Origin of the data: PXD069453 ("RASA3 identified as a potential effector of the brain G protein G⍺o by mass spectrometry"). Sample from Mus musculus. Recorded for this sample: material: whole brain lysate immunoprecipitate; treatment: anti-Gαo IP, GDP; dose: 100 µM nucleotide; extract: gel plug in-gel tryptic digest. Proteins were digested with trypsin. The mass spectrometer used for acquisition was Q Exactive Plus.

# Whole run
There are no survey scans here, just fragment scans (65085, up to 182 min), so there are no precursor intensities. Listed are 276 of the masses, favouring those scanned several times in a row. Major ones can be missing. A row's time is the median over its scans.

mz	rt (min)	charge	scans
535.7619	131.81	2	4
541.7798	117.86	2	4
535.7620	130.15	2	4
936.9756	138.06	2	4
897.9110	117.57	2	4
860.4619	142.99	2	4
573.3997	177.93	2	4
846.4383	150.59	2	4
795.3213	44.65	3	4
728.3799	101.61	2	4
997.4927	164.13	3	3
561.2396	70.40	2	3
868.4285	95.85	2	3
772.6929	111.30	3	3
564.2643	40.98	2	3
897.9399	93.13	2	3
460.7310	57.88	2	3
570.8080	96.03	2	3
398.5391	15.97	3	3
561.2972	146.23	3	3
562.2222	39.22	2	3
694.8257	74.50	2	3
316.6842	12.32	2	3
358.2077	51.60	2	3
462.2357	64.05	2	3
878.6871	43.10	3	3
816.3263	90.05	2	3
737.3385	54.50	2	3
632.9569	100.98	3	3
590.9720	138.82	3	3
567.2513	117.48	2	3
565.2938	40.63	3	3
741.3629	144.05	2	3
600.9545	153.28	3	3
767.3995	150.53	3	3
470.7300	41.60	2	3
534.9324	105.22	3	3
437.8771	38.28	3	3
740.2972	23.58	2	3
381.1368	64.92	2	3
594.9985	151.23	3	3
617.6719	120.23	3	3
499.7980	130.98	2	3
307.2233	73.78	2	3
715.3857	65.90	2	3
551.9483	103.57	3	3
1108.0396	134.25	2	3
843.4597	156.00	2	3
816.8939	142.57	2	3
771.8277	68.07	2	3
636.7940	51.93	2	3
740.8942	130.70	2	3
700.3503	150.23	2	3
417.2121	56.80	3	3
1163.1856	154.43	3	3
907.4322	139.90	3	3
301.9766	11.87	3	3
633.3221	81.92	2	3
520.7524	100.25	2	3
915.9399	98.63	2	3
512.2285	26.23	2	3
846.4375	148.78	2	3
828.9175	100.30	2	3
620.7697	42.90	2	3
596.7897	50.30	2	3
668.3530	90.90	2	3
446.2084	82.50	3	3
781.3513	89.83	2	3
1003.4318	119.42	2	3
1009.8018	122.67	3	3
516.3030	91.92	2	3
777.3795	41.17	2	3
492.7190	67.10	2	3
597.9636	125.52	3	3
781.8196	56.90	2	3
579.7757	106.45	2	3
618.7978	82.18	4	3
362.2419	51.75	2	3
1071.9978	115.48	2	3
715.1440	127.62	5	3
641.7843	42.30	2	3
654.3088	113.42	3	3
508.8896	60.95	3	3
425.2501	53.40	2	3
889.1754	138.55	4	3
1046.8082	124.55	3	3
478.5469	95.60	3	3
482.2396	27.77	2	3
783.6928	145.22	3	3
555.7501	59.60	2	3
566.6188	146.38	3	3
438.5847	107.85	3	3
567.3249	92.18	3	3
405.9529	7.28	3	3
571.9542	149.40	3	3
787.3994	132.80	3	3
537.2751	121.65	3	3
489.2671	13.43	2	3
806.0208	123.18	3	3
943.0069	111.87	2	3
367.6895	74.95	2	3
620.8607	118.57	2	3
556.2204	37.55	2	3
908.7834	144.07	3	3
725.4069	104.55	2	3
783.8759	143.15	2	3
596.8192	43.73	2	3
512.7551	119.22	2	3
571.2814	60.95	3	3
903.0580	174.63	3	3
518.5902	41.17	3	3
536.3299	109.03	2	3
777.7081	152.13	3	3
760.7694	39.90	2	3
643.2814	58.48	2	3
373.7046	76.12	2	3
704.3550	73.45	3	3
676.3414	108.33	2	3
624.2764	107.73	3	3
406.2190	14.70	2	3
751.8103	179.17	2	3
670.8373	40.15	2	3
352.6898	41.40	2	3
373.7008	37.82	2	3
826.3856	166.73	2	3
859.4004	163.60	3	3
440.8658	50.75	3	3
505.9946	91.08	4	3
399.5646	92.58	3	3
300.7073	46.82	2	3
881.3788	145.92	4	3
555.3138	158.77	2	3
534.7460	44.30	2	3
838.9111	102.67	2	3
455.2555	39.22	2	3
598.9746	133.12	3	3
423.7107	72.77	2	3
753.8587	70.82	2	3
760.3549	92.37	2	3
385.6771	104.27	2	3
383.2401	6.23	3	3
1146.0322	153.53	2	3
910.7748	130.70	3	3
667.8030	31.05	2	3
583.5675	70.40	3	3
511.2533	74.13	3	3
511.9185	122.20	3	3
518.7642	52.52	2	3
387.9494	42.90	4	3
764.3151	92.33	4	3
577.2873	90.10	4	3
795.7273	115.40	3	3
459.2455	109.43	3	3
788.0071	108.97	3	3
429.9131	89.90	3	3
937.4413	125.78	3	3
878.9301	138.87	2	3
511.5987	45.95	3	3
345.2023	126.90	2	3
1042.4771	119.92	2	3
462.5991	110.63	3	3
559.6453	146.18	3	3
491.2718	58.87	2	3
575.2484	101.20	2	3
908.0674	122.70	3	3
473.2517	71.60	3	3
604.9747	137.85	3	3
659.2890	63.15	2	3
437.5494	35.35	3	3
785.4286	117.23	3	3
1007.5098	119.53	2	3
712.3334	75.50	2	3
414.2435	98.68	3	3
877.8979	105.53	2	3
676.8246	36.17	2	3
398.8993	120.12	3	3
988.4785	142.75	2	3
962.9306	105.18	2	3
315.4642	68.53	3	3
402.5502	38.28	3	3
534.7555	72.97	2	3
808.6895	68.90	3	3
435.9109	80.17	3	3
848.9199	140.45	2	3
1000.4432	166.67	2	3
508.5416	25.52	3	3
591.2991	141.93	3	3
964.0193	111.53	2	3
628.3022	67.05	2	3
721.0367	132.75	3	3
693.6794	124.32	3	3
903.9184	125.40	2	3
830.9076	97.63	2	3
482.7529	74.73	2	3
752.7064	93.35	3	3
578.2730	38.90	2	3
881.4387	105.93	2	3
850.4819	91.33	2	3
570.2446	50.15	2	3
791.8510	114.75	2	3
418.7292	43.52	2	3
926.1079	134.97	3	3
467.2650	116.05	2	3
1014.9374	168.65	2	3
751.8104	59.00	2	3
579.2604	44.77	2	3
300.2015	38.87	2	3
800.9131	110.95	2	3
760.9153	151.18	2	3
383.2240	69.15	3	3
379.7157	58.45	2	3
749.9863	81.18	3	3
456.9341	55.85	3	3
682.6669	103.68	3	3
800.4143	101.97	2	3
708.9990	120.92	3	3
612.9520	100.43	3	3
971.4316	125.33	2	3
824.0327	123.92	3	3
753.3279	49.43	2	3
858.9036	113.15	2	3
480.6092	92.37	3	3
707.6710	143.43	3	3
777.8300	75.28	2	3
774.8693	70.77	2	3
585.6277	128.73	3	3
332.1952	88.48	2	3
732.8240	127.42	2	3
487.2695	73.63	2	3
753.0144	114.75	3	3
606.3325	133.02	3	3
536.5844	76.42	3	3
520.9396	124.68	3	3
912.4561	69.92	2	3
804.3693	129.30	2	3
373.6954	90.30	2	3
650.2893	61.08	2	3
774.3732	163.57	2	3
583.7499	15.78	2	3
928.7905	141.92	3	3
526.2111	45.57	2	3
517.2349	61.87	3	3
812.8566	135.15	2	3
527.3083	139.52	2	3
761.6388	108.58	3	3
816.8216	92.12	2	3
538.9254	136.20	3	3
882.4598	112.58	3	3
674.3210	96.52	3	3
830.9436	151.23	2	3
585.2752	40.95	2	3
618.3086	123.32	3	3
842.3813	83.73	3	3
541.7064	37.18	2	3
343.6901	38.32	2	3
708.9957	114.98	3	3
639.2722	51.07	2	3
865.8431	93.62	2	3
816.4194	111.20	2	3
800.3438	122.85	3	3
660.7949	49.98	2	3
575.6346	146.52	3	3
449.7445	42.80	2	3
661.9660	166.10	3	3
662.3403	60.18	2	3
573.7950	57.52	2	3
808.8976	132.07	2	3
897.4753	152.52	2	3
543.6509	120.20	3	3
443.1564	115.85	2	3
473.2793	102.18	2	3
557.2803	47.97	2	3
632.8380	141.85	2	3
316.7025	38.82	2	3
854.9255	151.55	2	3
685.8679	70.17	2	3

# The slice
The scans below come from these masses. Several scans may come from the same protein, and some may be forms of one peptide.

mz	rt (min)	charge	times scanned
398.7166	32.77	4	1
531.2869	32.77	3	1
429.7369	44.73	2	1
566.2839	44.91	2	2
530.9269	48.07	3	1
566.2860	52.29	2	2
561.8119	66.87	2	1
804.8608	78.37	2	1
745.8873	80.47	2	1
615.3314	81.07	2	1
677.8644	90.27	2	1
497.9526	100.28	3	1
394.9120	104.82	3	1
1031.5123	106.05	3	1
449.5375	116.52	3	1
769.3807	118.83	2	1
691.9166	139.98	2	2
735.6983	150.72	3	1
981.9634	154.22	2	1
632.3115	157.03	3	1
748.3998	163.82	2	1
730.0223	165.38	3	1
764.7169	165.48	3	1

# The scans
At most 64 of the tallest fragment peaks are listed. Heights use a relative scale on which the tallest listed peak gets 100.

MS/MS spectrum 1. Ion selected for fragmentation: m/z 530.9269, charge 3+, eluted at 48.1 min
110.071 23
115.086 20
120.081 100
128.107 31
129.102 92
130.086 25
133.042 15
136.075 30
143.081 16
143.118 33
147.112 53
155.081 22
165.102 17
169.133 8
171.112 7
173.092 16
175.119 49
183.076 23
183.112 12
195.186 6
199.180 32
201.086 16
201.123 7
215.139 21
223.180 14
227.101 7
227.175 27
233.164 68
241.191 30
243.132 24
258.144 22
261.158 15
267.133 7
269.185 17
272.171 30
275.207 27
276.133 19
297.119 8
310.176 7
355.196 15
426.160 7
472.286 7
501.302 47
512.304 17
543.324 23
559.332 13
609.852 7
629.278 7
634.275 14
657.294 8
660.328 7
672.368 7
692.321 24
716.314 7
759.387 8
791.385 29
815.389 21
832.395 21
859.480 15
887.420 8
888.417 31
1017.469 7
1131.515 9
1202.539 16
Candidate: LFQANEEEEPEKK
Chance of being right: 99%
Source protein: Neuron navigator 1 (Nav1, Q8CH77)
Peak assignments: Imm-F 120.081 | y1-H2O 129.102 | y1-NH3 130.086 | y1 147.112 | a2 233.164 | b2 261.158 | y2 275.207 | int PEK 355.196 | y4 501.302 | y11-NH3(2+) 657.294 | y6 759.387 | y8 1017.469 | y9 1131.515 | y10 1202.539

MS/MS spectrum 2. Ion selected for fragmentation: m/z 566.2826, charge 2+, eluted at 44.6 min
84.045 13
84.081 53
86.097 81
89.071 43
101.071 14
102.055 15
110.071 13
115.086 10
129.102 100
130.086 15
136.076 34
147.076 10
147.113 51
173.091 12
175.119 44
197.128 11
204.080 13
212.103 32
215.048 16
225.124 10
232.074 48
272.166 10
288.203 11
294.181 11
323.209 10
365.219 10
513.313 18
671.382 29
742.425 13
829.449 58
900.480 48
Candidate: AC[+57.0215]ASASAPAGLR
Chance of being right: 99%
Source protein: RIKEN cDNA 5031439G07 gene (5031439G07Rik, B1APX2)
Peak assignments: Imm-L/I 86.097 | y1 175.119 | a2 204.080 | b2 232.074 | y2 288.203 | y5 513.313 | y7 671.382 | y8 742.425 | y9 829.449 | y10 900.480

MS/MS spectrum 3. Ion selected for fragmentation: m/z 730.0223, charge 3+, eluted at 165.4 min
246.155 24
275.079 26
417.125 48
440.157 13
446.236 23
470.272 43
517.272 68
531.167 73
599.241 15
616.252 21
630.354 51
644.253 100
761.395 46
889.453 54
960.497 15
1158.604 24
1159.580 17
Candidate: C[+39.9949]LC[+57.0215]NLVLSSPTAQMLAAEAR
Chance of being right: 75%
Source protein: Chaperone Ric-8A (Ric8a, Q3TIR3), if the peptide is right
Peak assignments: y2 246.155 | int C[+57.0215]N 275.079 | b3 417.125 | y4 446.236 | y5 517.272 | b4 531.167 | a5 616.252 | y6 630.354 | b5 644.253 | y7 761.395 | y8 889.453 | y9 960.497

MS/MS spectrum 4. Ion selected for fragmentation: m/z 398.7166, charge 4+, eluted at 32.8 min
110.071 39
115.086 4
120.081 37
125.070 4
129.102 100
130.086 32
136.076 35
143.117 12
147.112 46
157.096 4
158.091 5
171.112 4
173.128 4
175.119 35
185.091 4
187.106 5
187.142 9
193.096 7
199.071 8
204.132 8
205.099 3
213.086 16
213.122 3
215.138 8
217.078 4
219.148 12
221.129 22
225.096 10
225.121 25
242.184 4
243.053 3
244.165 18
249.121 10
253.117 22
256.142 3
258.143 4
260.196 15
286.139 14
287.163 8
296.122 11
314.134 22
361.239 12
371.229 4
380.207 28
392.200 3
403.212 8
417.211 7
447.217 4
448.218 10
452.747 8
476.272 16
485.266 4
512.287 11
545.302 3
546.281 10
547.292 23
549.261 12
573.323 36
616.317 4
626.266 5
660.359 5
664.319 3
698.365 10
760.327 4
Candidate: LKETHSHVSPDTIK
Chance of being right: 99%
Source protein: RAS guanyl-releasing protein 2 (Rasgrp2, Q9QUG9)
Peak assignments: Imm-H 110.071 | y1-H2O 129.102 | y1-NH3 130.086 | y1 147.112 | b2 242.184 | y2 260.196 | y5(2+) 287.163 | int PDT-H2O 296.122 | int PDT 314.134 | y3 361.239 | b3 371.229 | b7(2+) 417.211 | y4 476.272 | y5 573.323 | b11(2+) 616.317 | y6 660.359

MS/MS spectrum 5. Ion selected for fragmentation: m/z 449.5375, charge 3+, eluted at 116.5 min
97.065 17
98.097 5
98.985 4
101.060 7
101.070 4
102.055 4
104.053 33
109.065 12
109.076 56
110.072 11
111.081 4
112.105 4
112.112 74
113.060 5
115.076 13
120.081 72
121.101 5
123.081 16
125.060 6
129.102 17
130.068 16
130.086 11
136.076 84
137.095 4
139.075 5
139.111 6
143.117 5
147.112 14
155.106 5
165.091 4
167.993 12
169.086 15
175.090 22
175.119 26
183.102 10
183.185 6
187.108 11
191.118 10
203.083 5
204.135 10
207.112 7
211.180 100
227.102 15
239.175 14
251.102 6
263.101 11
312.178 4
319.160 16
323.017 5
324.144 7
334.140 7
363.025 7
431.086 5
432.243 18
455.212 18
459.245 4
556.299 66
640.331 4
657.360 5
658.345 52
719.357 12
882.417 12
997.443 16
Candidate: MAFDYYPFHR
Chance of being right: 99%
Source protein: MKIAA4127 protein (Bltp3a, Q570Z6)
Peak assignments: Imm-M 104.053 | Imm-H 110.072 | Imm-F 120.081 | Imm-Y 136.076 | a2 175.090 | y1 175.119 | b2 203.083 | y2 312.178 | int AFD 334.140 | y3 459.245 | y4 556.299 | y5 719.357 | y6 882.417 | y7 997.443

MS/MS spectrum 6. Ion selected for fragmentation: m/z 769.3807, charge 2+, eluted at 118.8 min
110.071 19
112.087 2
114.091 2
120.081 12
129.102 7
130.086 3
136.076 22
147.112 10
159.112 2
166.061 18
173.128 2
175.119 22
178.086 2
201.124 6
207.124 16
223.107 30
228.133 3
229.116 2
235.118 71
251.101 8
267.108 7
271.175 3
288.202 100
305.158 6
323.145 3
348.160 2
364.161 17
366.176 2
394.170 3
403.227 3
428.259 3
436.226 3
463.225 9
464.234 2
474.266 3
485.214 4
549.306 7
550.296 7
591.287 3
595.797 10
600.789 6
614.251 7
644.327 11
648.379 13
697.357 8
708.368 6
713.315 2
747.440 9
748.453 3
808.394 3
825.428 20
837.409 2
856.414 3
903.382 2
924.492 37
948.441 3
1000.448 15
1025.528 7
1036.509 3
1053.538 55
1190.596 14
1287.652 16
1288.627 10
Candidate: SYPHEVQFFDLR
Chance of being right: 90%
Source protein: Chaperone Ric-8A (Ric8a, Q3TIR3)
Peak assignments: Imm-H 110.071 | Imm-R-NH3 112.087 | Imm-F 120.081 | Imm-Y 136.076 | y1 175.119 | int EV-CO 201.124 | int PH-CO 207.124 | a2 223.107 | int VQ 228.133 | int EV 229.116 | int PH 235.118 | b2 251.101 | int HE 267.108 | y2-NH3 271.175 | y2 288.202 | b3 348.160 | int PHE 364.161 | int HEV 366.176 | y3 403.227 | b4 485.214 | y4 550.296 | int PHEVQ 591.287 | y9(2+) 595.797 | b5 614.251 | y10(2+) 644.327 | y5 697.357 | b6 713.315 | y6-NH3 808.394 | y6 825.428 | y7 924.492 | y8-NH3 1036.509 | y8 1053.538 | y9 1190.596 | y10 1287.652

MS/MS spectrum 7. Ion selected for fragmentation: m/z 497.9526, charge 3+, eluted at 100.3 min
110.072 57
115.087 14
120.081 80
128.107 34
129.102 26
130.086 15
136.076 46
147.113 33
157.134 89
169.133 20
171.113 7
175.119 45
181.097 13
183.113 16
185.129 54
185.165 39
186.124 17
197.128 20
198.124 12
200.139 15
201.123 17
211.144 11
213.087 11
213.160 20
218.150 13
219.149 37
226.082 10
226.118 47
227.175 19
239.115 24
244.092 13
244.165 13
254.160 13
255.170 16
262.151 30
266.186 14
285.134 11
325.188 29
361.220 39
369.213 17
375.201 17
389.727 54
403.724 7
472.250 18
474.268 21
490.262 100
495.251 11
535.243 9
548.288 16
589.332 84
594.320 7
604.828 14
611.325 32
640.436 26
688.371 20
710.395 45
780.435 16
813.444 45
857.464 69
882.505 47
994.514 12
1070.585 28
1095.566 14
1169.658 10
Candidate: ALVITHFVHVAER
Chance of being right: 99%
Source protein: RAS guanyl-releasing protein 2 (Rasgrp2, Q9QUG9)
Peak assignments: Imm-H 110.072 | Imm-F 120.081 | a2 157.134 | y1 175.119 | b2 185.129 | b3-H2O 266.186 | y3 375.201 | y4 474.268 | y9(2+) 548.288 | y10(2+) 604.828 | y5 611.325 | y6 710.395 | y7 857.464 | y8 994.514 | y9 1095.566

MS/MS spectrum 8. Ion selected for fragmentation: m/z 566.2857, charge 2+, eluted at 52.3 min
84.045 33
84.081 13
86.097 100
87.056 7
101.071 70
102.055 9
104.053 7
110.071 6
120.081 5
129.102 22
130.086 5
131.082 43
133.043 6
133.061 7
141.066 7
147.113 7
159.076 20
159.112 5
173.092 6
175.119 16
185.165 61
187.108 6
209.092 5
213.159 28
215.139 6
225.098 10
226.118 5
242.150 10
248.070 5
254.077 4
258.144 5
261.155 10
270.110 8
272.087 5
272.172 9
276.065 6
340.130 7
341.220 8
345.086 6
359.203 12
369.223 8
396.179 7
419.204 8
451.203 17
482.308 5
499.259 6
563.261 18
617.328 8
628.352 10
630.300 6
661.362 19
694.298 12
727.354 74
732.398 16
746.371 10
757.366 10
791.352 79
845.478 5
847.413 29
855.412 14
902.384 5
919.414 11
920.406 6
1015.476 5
Candidate: VIQPMGM[+15.9949]SPR
Chance of being right: 98%
Source protein: Chaperone Ric-8A (Ric8a, Q3TIR3)
Peak assignments: Imm-Q-NH3 84.045 | Imm-L/I 86.097 | Imm-Q 101.071 | Imm-M 104.053 | y1 175.119 | a2 185.165 | b2 213.159 | y2 272.172 | b3 341.220 | y3 359.203 | y7(2+) 396.179 | y8-H2O(2+) 451.203 | y5-CH4SO 499.259 | y5 563.261 | y6-CH4SO 630.300 | y6 694.298 | y7-CH4SO 727.354 | y7 791.352 | y8-CH4SO 855.412 | y8-NH3 902.384 | y8 919.414 | y9-NH3 1015.476

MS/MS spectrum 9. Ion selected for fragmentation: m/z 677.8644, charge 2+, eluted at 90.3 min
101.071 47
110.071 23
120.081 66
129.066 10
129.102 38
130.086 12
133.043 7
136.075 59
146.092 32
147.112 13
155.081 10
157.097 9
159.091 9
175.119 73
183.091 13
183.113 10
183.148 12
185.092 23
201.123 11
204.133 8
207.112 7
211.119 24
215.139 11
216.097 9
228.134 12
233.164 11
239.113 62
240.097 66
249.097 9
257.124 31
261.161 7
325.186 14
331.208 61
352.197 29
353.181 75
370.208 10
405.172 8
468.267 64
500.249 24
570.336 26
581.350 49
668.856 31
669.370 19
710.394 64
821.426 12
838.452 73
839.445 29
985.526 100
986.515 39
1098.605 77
Candidate: QQLFQELHGVR
Chance of being right: 99%
Source protein: Chaperone Ric-8A (Ric8a, Q3TIR3)
Peak assignments: a1 101.071 | Imm-H 110.071 | Imm-F 120.081 | int GV-CO 129.102 | int GV 157.097 | y1 175.119 | int LF-CO 233.164 | b2-H2O 239.113 | b2-NH3 240.097 | b2 257.124 | int LF 261.161 | y3 331.208 | b3-H2O 352.197 | b3-NH3 353.181 | b3 370.208 | y4 468.267 | b4-NH3 500.249 | y5 581.350 | precursor-H2O(2+) 668.856 | y6 710.394 | y7-NH3 821.426 | y7 838.452 | y8 985.526 | y9 1098.605

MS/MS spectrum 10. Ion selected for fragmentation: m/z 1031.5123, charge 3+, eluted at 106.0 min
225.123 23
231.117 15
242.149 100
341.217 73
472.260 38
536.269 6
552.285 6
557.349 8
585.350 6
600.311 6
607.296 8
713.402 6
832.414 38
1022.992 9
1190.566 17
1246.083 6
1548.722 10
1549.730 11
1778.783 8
Candidate: LQVMIQPSEDIVRPENGPEQPQAGSSASK
Chance of being right: 90%
Source protein: Sodium- and chloride-dependent GABA transporter 1 (Slc6a1, P31648)
Peak assignments: b2-NH3 225.123 | int VM 231.117 | b2 242.149 | b3 341.217 | b4 472.260 | y6 536.269 | a5 557.349 | b5 585.350 | y7 607.296 | b6 713.402 | y9 832.414 | y23(2+) 1190.566 | y24-NH3(2+) 1246.083

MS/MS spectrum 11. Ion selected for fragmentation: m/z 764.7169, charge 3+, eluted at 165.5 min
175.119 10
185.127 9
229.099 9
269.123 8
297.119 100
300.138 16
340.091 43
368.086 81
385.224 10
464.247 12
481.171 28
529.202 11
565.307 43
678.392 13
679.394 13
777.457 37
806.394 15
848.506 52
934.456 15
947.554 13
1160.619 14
Candidate: [-17.0265]-QGQYSPMAIEEQVAVIYAGVR
Chance of being right: 90%
Source protein: ATP synthase F(1) complex subunit alpha, mitochondrial (Atp5f1a, Q03265)
Peak assignments: y1 175.119 | int AI 185.127 | int PM 229.099 | a3 269.123 | b3 297.119 | int PMA 300.138 | y4-NH3 385.224 | b5-H2O 529.202 | y5 565.307 | y6 678.392 | y7 777.457 | y8 848.506 | y9 947.554

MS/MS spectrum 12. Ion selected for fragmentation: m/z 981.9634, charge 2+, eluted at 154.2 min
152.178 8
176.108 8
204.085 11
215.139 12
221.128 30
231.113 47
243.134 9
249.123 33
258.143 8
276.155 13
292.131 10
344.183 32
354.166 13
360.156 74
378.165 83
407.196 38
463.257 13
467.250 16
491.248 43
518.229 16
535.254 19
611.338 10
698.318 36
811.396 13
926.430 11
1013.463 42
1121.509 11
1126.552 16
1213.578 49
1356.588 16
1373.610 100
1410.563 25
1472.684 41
Candidate: FTELVC[+57.0215]SLSDIYQMEK
Chance of being right: 99%
Source protein: Protein-tyrosine kinase 2-beta (Ptk2b, Q9QVP9)
Peak assignments: int EL-CO 215.139 | a2 221.128 | b2-H2O 231.113 | int EL 243.134 | b2 249.123 | y2-H2O 258.143 | y2 276.155 | int YQ 292.131 | int TEL 344.183 | b3-H2O 360.156 | b3 378.165 | y3 407.196 | a4 463.257 | b4 491.248 | y4-NH3 518.229 | y4 535.254 | y5 698.318 | y6 811.396 | y7 926.430 | y8 1013.463 | y9 1126.552 | y10 1213.578 | y11-NH3 1356.588 | y11 1373.610 | y12 1472.684

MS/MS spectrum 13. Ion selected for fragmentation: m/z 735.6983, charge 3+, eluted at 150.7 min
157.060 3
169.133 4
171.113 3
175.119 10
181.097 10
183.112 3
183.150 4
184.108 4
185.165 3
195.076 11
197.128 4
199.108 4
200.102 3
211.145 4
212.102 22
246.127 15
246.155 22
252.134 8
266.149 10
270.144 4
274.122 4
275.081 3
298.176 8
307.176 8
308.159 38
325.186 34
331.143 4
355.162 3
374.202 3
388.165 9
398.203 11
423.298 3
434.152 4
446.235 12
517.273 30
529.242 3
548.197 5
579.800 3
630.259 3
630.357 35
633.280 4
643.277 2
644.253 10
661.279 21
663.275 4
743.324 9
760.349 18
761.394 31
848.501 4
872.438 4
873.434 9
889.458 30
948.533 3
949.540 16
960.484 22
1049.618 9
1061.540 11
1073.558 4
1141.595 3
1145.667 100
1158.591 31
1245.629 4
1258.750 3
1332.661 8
Candidate: C[+57.0215]LC[+57.0215]NLVLSSPTAQMLAAEAR
Chance of being right: 99%
Source protein: Chaperone Ric-8A (Ric8a, Q3TIR3)
Peak assignments: int PT-CO 171.113 | y1 175.119 | int PT-H2O 181.097 | int PT 199.108 | int AQ 200.102 | a2 246.127 | y2 246.155 | int PTA-H2O 252.134 | int PTA 270.144 | b2 274.122 | int C[+57.0215]N 275.081 | int AQM 331.143 | int LC[+57.0215]N 388.165 | int PTAQ 398.203 | b3 434.152 | y4 446.235 | y5 517.273 | int PTAQM 529.242 | b4 548.197 | y11(2+) 579.800 | y6 630.357 | a5 633.280 | b5-NH3 644.253 | b5 661.279 | b6-NH3 743.324 | b6 760.349 | y7 761.394 | y8-NH3 872.438 | b7 873.434 | y8 889.458 | y9 960.484 | y10 1061.540 | y11 1158.591 | y12 1245.629 | y13 1332.661
Probable co-eluting peptide: NPLPVTLTNVVFR, charge 2, m/z 735.42; its peaks: b2 212.102 | b3 325.186 | y7 848.501 | y8 949.540 | y10 1145.667 | y11 1258.750

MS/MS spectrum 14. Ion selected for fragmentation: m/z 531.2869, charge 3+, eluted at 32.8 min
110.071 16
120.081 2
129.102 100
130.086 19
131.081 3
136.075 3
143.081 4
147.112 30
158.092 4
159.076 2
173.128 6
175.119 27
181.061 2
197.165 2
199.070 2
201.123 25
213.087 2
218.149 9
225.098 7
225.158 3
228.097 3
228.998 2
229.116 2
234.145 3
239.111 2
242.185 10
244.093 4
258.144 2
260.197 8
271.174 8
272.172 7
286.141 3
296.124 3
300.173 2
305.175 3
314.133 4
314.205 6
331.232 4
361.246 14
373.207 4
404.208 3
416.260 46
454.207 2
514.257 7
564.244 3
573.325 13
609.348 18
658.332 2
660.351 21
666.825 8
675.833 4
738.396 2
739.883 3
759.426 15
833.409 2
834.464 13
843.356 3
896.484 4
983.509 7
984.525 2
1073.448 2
Same neutral mass as scan 4, in a different charge state and at about the same time. The peaks in common include that scan's b2, y1, y2, y3, y5 and y6.
Candidate: LKETHSHVSPDTIK
Chance of being right: 99%
Source protein: RAS guanyl-releasing protein 2 (Rasgrp2, Q9QUG9)
Peak assignments: Imm-H 110.071 | y1-H2O 129.102 | y1-NH3 130.086 | y1 147.112 | b2-NH3 225.158 | b2 242.185 | y2 260.197 | int PDT-H2O 296.124 | b5(2+) 305.175 | int PDT 314.133 | y3 361.246 | y5 573.325 | y6 660.351 | b12(2+) 666.825 | y12(2+) 675.833 | y13(2+) 739.883 | y7 759.426 | y8 896.484 | y9 983.509

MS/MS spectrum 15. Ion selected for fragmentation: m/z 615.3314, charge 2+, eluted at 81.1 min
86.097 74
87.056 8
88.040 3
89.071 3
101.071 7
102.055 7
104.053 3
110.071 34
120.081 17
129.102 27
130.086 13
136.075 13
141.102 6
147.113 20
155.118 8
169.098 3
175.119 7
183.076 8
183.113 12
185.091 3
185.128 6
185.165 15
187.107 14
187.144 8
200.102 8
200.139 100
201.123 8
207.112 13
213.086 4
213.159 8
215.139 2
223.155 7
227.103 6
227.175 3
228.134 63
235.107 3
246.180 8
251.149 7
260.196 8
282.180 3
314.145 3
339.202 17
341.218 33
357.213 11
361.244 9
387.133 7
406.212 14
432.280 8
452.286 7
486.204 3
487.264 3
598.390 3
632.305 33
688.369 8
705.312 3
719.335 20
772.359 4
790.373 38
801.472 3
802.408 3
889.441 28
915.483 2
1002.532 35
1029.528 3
Candidate: NILVASPEC[+57.0215]VK
Chance of being right: 99%
Source protein: Protein-tyrosine kinase 2-beta (Ptk2b, Q9QVP9)
Peak assignments: Imm-L/I 86.097 | a1 87.056 | Imm-E 102.055 | y1-H2O 129.102 | y1-NH3 130.086 | y1 147.113 | int SP 185.091 | int LV-CO 185.165 | a2 200.139 | int LV 213.159 | int PE 227.103 | int IL 227.175 | b2 228.134 | y2 246.180 | b3 341.218 | int PEC[+57.0215] 387.133 | y3 406.212 | int PEC[+57.0215]V 486.204 | y5 632.305 | y6 719.335 | y7-H2O 772.359 | y7 790.373 | y8 889.441 | y9 1002.532

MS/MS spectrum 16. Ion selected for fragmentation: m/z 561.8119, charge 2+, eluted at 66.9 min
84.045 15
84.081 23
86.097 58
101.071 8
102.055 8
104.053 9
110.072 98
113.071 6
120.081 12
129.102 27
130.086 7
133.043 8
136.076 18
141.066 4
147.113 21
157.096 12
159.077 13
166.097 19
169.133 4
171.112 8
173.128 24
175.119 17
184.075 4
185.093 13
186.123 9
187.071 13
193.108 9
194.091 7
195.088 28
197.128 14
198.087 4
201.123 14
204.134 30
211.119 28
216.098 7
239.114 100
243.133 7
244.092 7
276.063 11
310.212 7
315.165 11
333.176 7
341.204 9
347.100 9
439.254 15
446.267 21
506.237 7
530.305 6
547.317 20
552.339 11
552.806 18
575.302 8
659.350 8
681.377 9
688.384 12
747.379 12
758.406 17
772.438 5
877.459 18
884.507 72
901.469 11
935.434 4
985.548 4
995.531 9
Candidate: HTPVLELEGK
Chance of being right: 99%
Source protein: Adenylyl cyclase-associated protein 2 (Cap2, Q9CYT6)
Peak assignments: Imm-E-H2O 84.045 | Imm-K-NH3 84.081 | Imm-L/I 86.097 | Imm-E 102.055 | Imm-H 110.072 | y1-H2O 129.102 | y1-NH3 130.086 | y1 147.113 | int EG-CO 159.077 | int PV-CO 169.133 | y2-H2O 186.123 | int EG 187.071 | int PV 197.128 | y2 204.134 | a2 211.119 | b2 239.114 | int LE 243.133 | int PVL 310.212 | y3-H2O 315.165 | y3 333.176 | int PVLE 439.254 | b5-H2O 530.305 | int PVLEL 552.339 | precursor-H2O(2+) 552.806 | y5 575.302 | b6-H2O 659.350 | int PVLELE 681.377 | y6 688.384 | b7-H2O 772.438 | y8 884.507 | b8-H2O 901.469 | y9 985.548

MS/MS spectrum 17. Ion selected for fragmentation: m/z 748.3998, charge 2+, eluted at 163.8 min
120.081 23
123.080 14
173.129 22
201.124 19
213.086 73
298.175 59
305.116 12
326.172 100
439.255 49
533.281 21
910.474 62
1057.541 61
Candidate: [+26.0157]-EGILFYITPNFR
Chance of being right: 40%
Source protein: Sodium- and chloride-dependent GABA transporter 1 (Slc6a1, P31648), if the peptide is right
Peak assignments: Imm-F 120.081 | b2 213.086 | a3 298.175 | b3 326.172 | b4 439.255 | y4 533.281 | y7 910.474 | y8 1057.541

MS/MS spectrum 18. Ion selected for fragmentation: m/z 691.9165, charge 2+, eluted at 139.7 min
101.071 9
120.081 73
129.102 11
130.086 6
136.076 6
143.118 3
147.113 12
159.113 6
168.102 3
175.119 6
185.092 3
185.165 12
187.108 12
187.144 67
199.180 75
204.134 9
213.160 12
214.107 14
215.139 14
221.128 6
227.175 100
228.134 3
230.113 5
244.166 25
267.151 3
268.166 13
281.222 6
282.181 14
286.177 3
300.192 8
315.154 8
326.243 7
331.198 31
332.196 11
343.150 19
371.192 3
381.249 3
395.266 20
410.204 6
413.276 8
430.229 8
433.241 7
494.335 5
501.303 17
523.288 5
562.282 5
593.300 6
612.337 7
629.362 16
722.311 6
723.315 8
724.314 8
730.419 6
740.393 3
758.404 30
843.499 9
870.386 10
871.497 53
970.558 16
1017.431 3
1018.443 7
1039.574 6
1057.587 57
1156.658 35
Candidate: LLVSVLEQGLSPK
Chance of being right: 99%
Source protein: Chaperone Ric-8A (Ric8a, Q3TIR3)
Peak assignments: Imm-Q 101.071 | y1-H2O 129.102 | y1-NH3 130.086 | y1 147.113 | int VS-CO 159.113 | int SP 185.092 | int LV-CO 185.165 | int VS 187.108 | a2 199.180 | int LV 213.160 | b2 227.175 | y2 244.166 | int VSV-H2O 268.166 | int LVS-H2O 282.181 | int VSV 286.177 | int LVS 300.192 | b3 326.243 | y3 331.198 | y7-NH3(2+) 371.192 | b4-H2O 395.266 | b4 413.276 | b5-H2O 494.335 | y5 501.303 | y6-NH3 612.337 | y6 629.362 | y7-H2O 740.393 | y7 758.404 | y8 871.497 | y9 970.558 | y10-H2O 1039.574 | y10 1057.587 | y11 1156.658

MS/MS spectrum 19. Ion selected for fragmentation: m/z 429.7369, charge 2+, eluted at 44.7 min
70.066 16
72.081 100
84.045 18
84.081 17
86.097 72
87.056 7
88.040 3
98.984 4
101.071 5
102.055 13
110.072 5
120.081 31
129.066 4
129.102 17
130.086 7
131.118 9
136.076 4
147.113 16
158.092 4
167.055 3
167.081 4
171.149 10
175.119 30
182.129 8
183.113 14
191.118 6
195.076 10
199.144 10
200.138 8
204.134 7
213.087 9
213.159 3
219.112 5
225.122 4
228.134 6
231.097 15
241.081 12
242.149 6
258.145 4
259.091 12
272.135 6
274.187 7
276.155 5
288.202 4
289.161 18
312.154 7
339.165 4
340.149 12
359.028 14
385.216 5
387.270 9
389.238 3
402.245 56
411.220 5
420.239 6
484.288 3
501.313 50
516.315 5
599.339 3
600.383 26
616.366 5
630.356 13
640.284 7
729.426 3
Candidate: EEVVLNR
Chance of being right: 99%
Source protein: Protein-tyrosine kinase 2-beta (Ptk2b, Q9QVP9)
Peak assignments: Imm-V 72.081 | Imm-E-H2O 84.045 | Imm-L/I 86.097 | Imm-N 87.056 | a1 102.055 | y1-NH3 158.092 | int VV-CO 171.149 | y1 175.119 | int VV 199.144 | int LN-CO 200.138 | int VL 213.159 | int LN 228.134 | a2 231.097 | b2-H2O 241.081 | b2 259.091 | y2-NH3 272.135 | y2 289.161 | b3-H2O 340.149 | y3-NH3 385.216 | y3 402.245 | y4-NH3 484.288 | y4 501.313 | y5 600.383 | y6 729.426

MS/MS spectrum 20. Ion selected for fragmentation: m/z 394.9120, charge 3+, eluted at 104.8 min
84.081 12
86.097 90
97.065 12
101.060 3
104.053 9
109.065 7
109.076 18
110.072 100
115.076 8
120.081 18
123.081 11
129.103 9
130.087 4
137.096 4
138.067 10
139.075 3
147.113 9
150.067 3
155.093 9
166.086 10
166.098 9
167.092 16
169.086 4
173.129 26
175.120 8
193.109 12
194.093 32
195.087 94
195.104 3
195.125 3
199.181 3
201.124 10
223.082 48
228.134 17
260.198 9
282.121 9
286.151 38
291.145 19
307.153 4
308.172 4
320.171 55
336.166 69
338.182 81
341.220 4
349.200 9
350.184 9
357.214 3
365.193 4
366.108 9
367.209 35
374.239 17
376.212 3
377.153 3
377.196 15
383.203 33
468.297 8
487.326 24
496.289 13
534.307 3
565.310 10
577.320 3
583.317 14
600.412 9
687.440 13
Candidate: REPLSLINLK
Chance of being right: 99%
Source protein: Serine/threonine-protein phosphatase PGAM5, mitochondrial (Pgam5, Q8BX10)
Peak assignments: Imm-K-NH3 84.081 | Imm-L/I 86.097 | y1-H2O 129.103 | y1-NH3 130.087 | y1 147.113 | y2 260.198 | b2 286.151 | int LIN 341.220 | y3-NH3 357.214 | b3-H2O 365.193 | y3 374.239 | b3 383.203 | a4 468.297 | y4 487.326 | b4 496.289 | b5-H2O 565.310 | b5 583.317 | y5 600.412 | y6 687.440

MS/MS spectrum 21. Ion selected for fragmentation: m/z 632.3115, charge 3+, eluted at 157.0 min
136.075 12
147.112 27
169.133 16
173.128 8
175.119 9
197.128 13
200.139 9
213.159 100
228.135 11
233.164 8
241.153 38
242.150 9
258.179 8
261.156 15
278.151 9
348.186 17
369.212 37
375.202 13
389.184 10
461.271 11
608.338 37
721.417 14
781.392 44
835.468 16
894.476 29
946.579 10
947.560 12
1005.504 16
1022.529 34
Candidate: SGLEEC[+57.0215]AEALNLFLSNK
Chance of being right: 90%
Source protein: Tetratricopeptide repeat protein 39B (Ttc39b, Q8BYY4)
Peak assignments: y1 147.112 | y2 261.156 | y3 348.186 | int NLF 375.202 | y4 461.271 | y5 608.338 | y6 721.417 | y7 835.468

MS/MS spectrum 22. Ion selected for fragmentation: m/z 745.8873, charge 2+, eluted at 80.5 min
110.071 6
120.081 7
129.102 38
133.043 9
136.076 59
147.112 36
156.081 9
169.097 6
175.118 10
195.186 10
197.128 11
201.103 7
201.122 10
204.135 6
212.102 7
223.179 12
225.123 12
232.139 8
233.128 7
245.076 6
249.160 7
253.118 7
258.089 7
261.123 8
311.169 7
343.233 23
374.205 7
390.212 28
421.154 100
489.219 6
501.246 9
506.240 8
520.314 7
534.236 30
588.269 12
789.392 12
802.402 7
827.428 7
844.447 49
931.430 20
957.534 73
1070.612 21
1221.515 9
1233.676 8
Candidate: C[+57.0215]PYIIGTTNQPVK
Chance of being right: 99%
Source protein: Neuron navigator 1 (Nav1, Q8CH77)
Peak assignments: y1-H2O 129.102 | a1 133.043 | Imm-Y 136.076 | y1 147.112 | int PV 197.128 | int PY-CO 233.128 | b2 258.089 | int PY 261.123 | y3 343.233 | int PYI 374.205 | b3 421.154 | a4 506.240 | b4 534.236 | y8-NH3 827.428 | y8 844.447 | y9 957.534 | y10 1070.612 | y11 1233.676

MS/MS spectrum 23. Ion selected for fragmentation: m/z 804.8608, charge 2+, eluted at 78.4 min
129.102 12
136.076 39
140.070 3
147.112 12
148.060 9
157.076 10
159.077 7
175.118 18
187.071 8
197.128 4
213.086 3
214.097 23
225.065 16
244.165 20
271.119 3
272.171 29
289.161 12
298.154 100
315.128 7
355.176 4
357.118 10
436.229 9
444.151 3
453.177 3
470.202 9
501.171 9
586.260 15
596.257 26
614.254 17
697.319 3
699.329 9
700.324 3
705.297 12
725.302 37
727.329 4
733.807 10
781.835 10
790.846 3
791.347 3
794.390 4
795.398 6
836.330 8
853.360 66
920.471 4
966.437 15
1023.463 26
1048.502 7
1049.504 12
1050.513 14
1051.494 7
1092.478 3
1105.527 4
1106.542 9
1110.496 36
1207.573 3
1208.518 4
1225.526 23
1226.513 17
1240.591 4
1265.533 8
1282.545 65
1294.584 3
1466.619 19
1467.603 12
Candidate: not identified

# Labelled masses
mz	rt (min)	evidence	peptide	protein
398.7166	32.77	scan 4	LKETHSHVSPDTIK	Rasgrp2
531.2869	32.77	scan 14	LKETHSHVSPDTIK	Rasgrp2
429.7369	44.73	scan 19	EEVVLNR	Ptk2b
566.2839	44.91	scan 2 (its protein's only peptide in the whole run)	AC[+57.0215]ASASAPAGLR	RIKEN cDNA 5031439G07 gene (B1APX2) (rests on one peptide)
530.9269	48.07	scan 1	LFQANEEEEPEKK	Nav1
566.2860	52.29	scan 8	VIQPMGM[+15.9949]SPR	Ric8a
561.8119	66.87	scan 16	HTPVLELEGK	Cap2
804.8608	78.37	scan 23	unlabelled	-
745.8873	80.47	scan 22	C[+57.0215]PYIIGTTNQPVK	Nav1
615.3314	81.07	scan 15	NILVASPEC[+57.0215]VK	Ptk2b
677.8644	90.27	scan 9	QQLFQELHGVR	Ric8a
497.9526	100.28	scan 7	ALVITHFVHVAER	Rasgrp2
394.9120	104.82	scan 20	REPLSLINLK	Pgam5
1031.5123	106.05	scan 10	LQVMIQPSEDIVRPENGPEQPQAGSSASK	Slc6a1
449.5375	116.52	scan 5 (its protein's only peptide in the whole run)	MAFDYYPFHR	Bltp3a (rests on one peptide)
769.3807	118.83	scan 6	SYPHEVQFFDLR	Ric8a
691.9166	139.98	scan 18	LLVSVLEQGLSPK	Ric8a
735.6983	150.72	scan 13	C[+57.0215]LC[+57.0215]NLVLSSPTAQMLAAEAR	Ric8a
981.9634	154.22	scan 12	FTELVC[+57.0215]SLSDIYQMEK	Ptk2b
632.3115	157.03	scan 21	SGLEEC[+57.0215]AEALNLFLSNK	Ttc39b
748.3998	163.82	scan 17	[+26.0157]-EGILFYITPNFR (only a guess)	Slc6a1, if the peptide is right
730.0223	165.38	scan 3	C[+39.9949]LC[+57.0215]NLVLSSPTAQMLAAEAR (uncertain)	Ric8a, if the peptide is right
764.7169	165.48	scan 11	[-17.0265]-QGQYSPMAIEEQVAVIYAGVR	Atp5f1a

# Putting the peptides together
- Scans 1 and 22: 2 peptides of Neuron navigator 1 (Nav1, Q8CH77). These scans cover residues 1291-1303 and 1649-1661 of its 1875 residues.
- Scans 4, 7 and 14: 2 peptides of RAS guanyl-releasing protein 2 (Rasgrp2, Q9QUG9). These scans cover residues 221-233 and 258-271 of its 608 residues.
- Scans 6, 8, 9, 13 and 18: 5 peptides of Chaperone Ric-8A (Ric8a, Q3TIR3). These scans cover residues 49-61, 120-139, 155-166, 180-190 and 494-503 of its 530 residues. Scan 3 may belong here too.
- Scans 12, 15 and 19: 3 peptides of Protein-tyrosine kinase 2-beta (Ptk2b, Q9QVP9). These scans cover residues 423-429, 554-564 and 672-687 of its 1009 residues.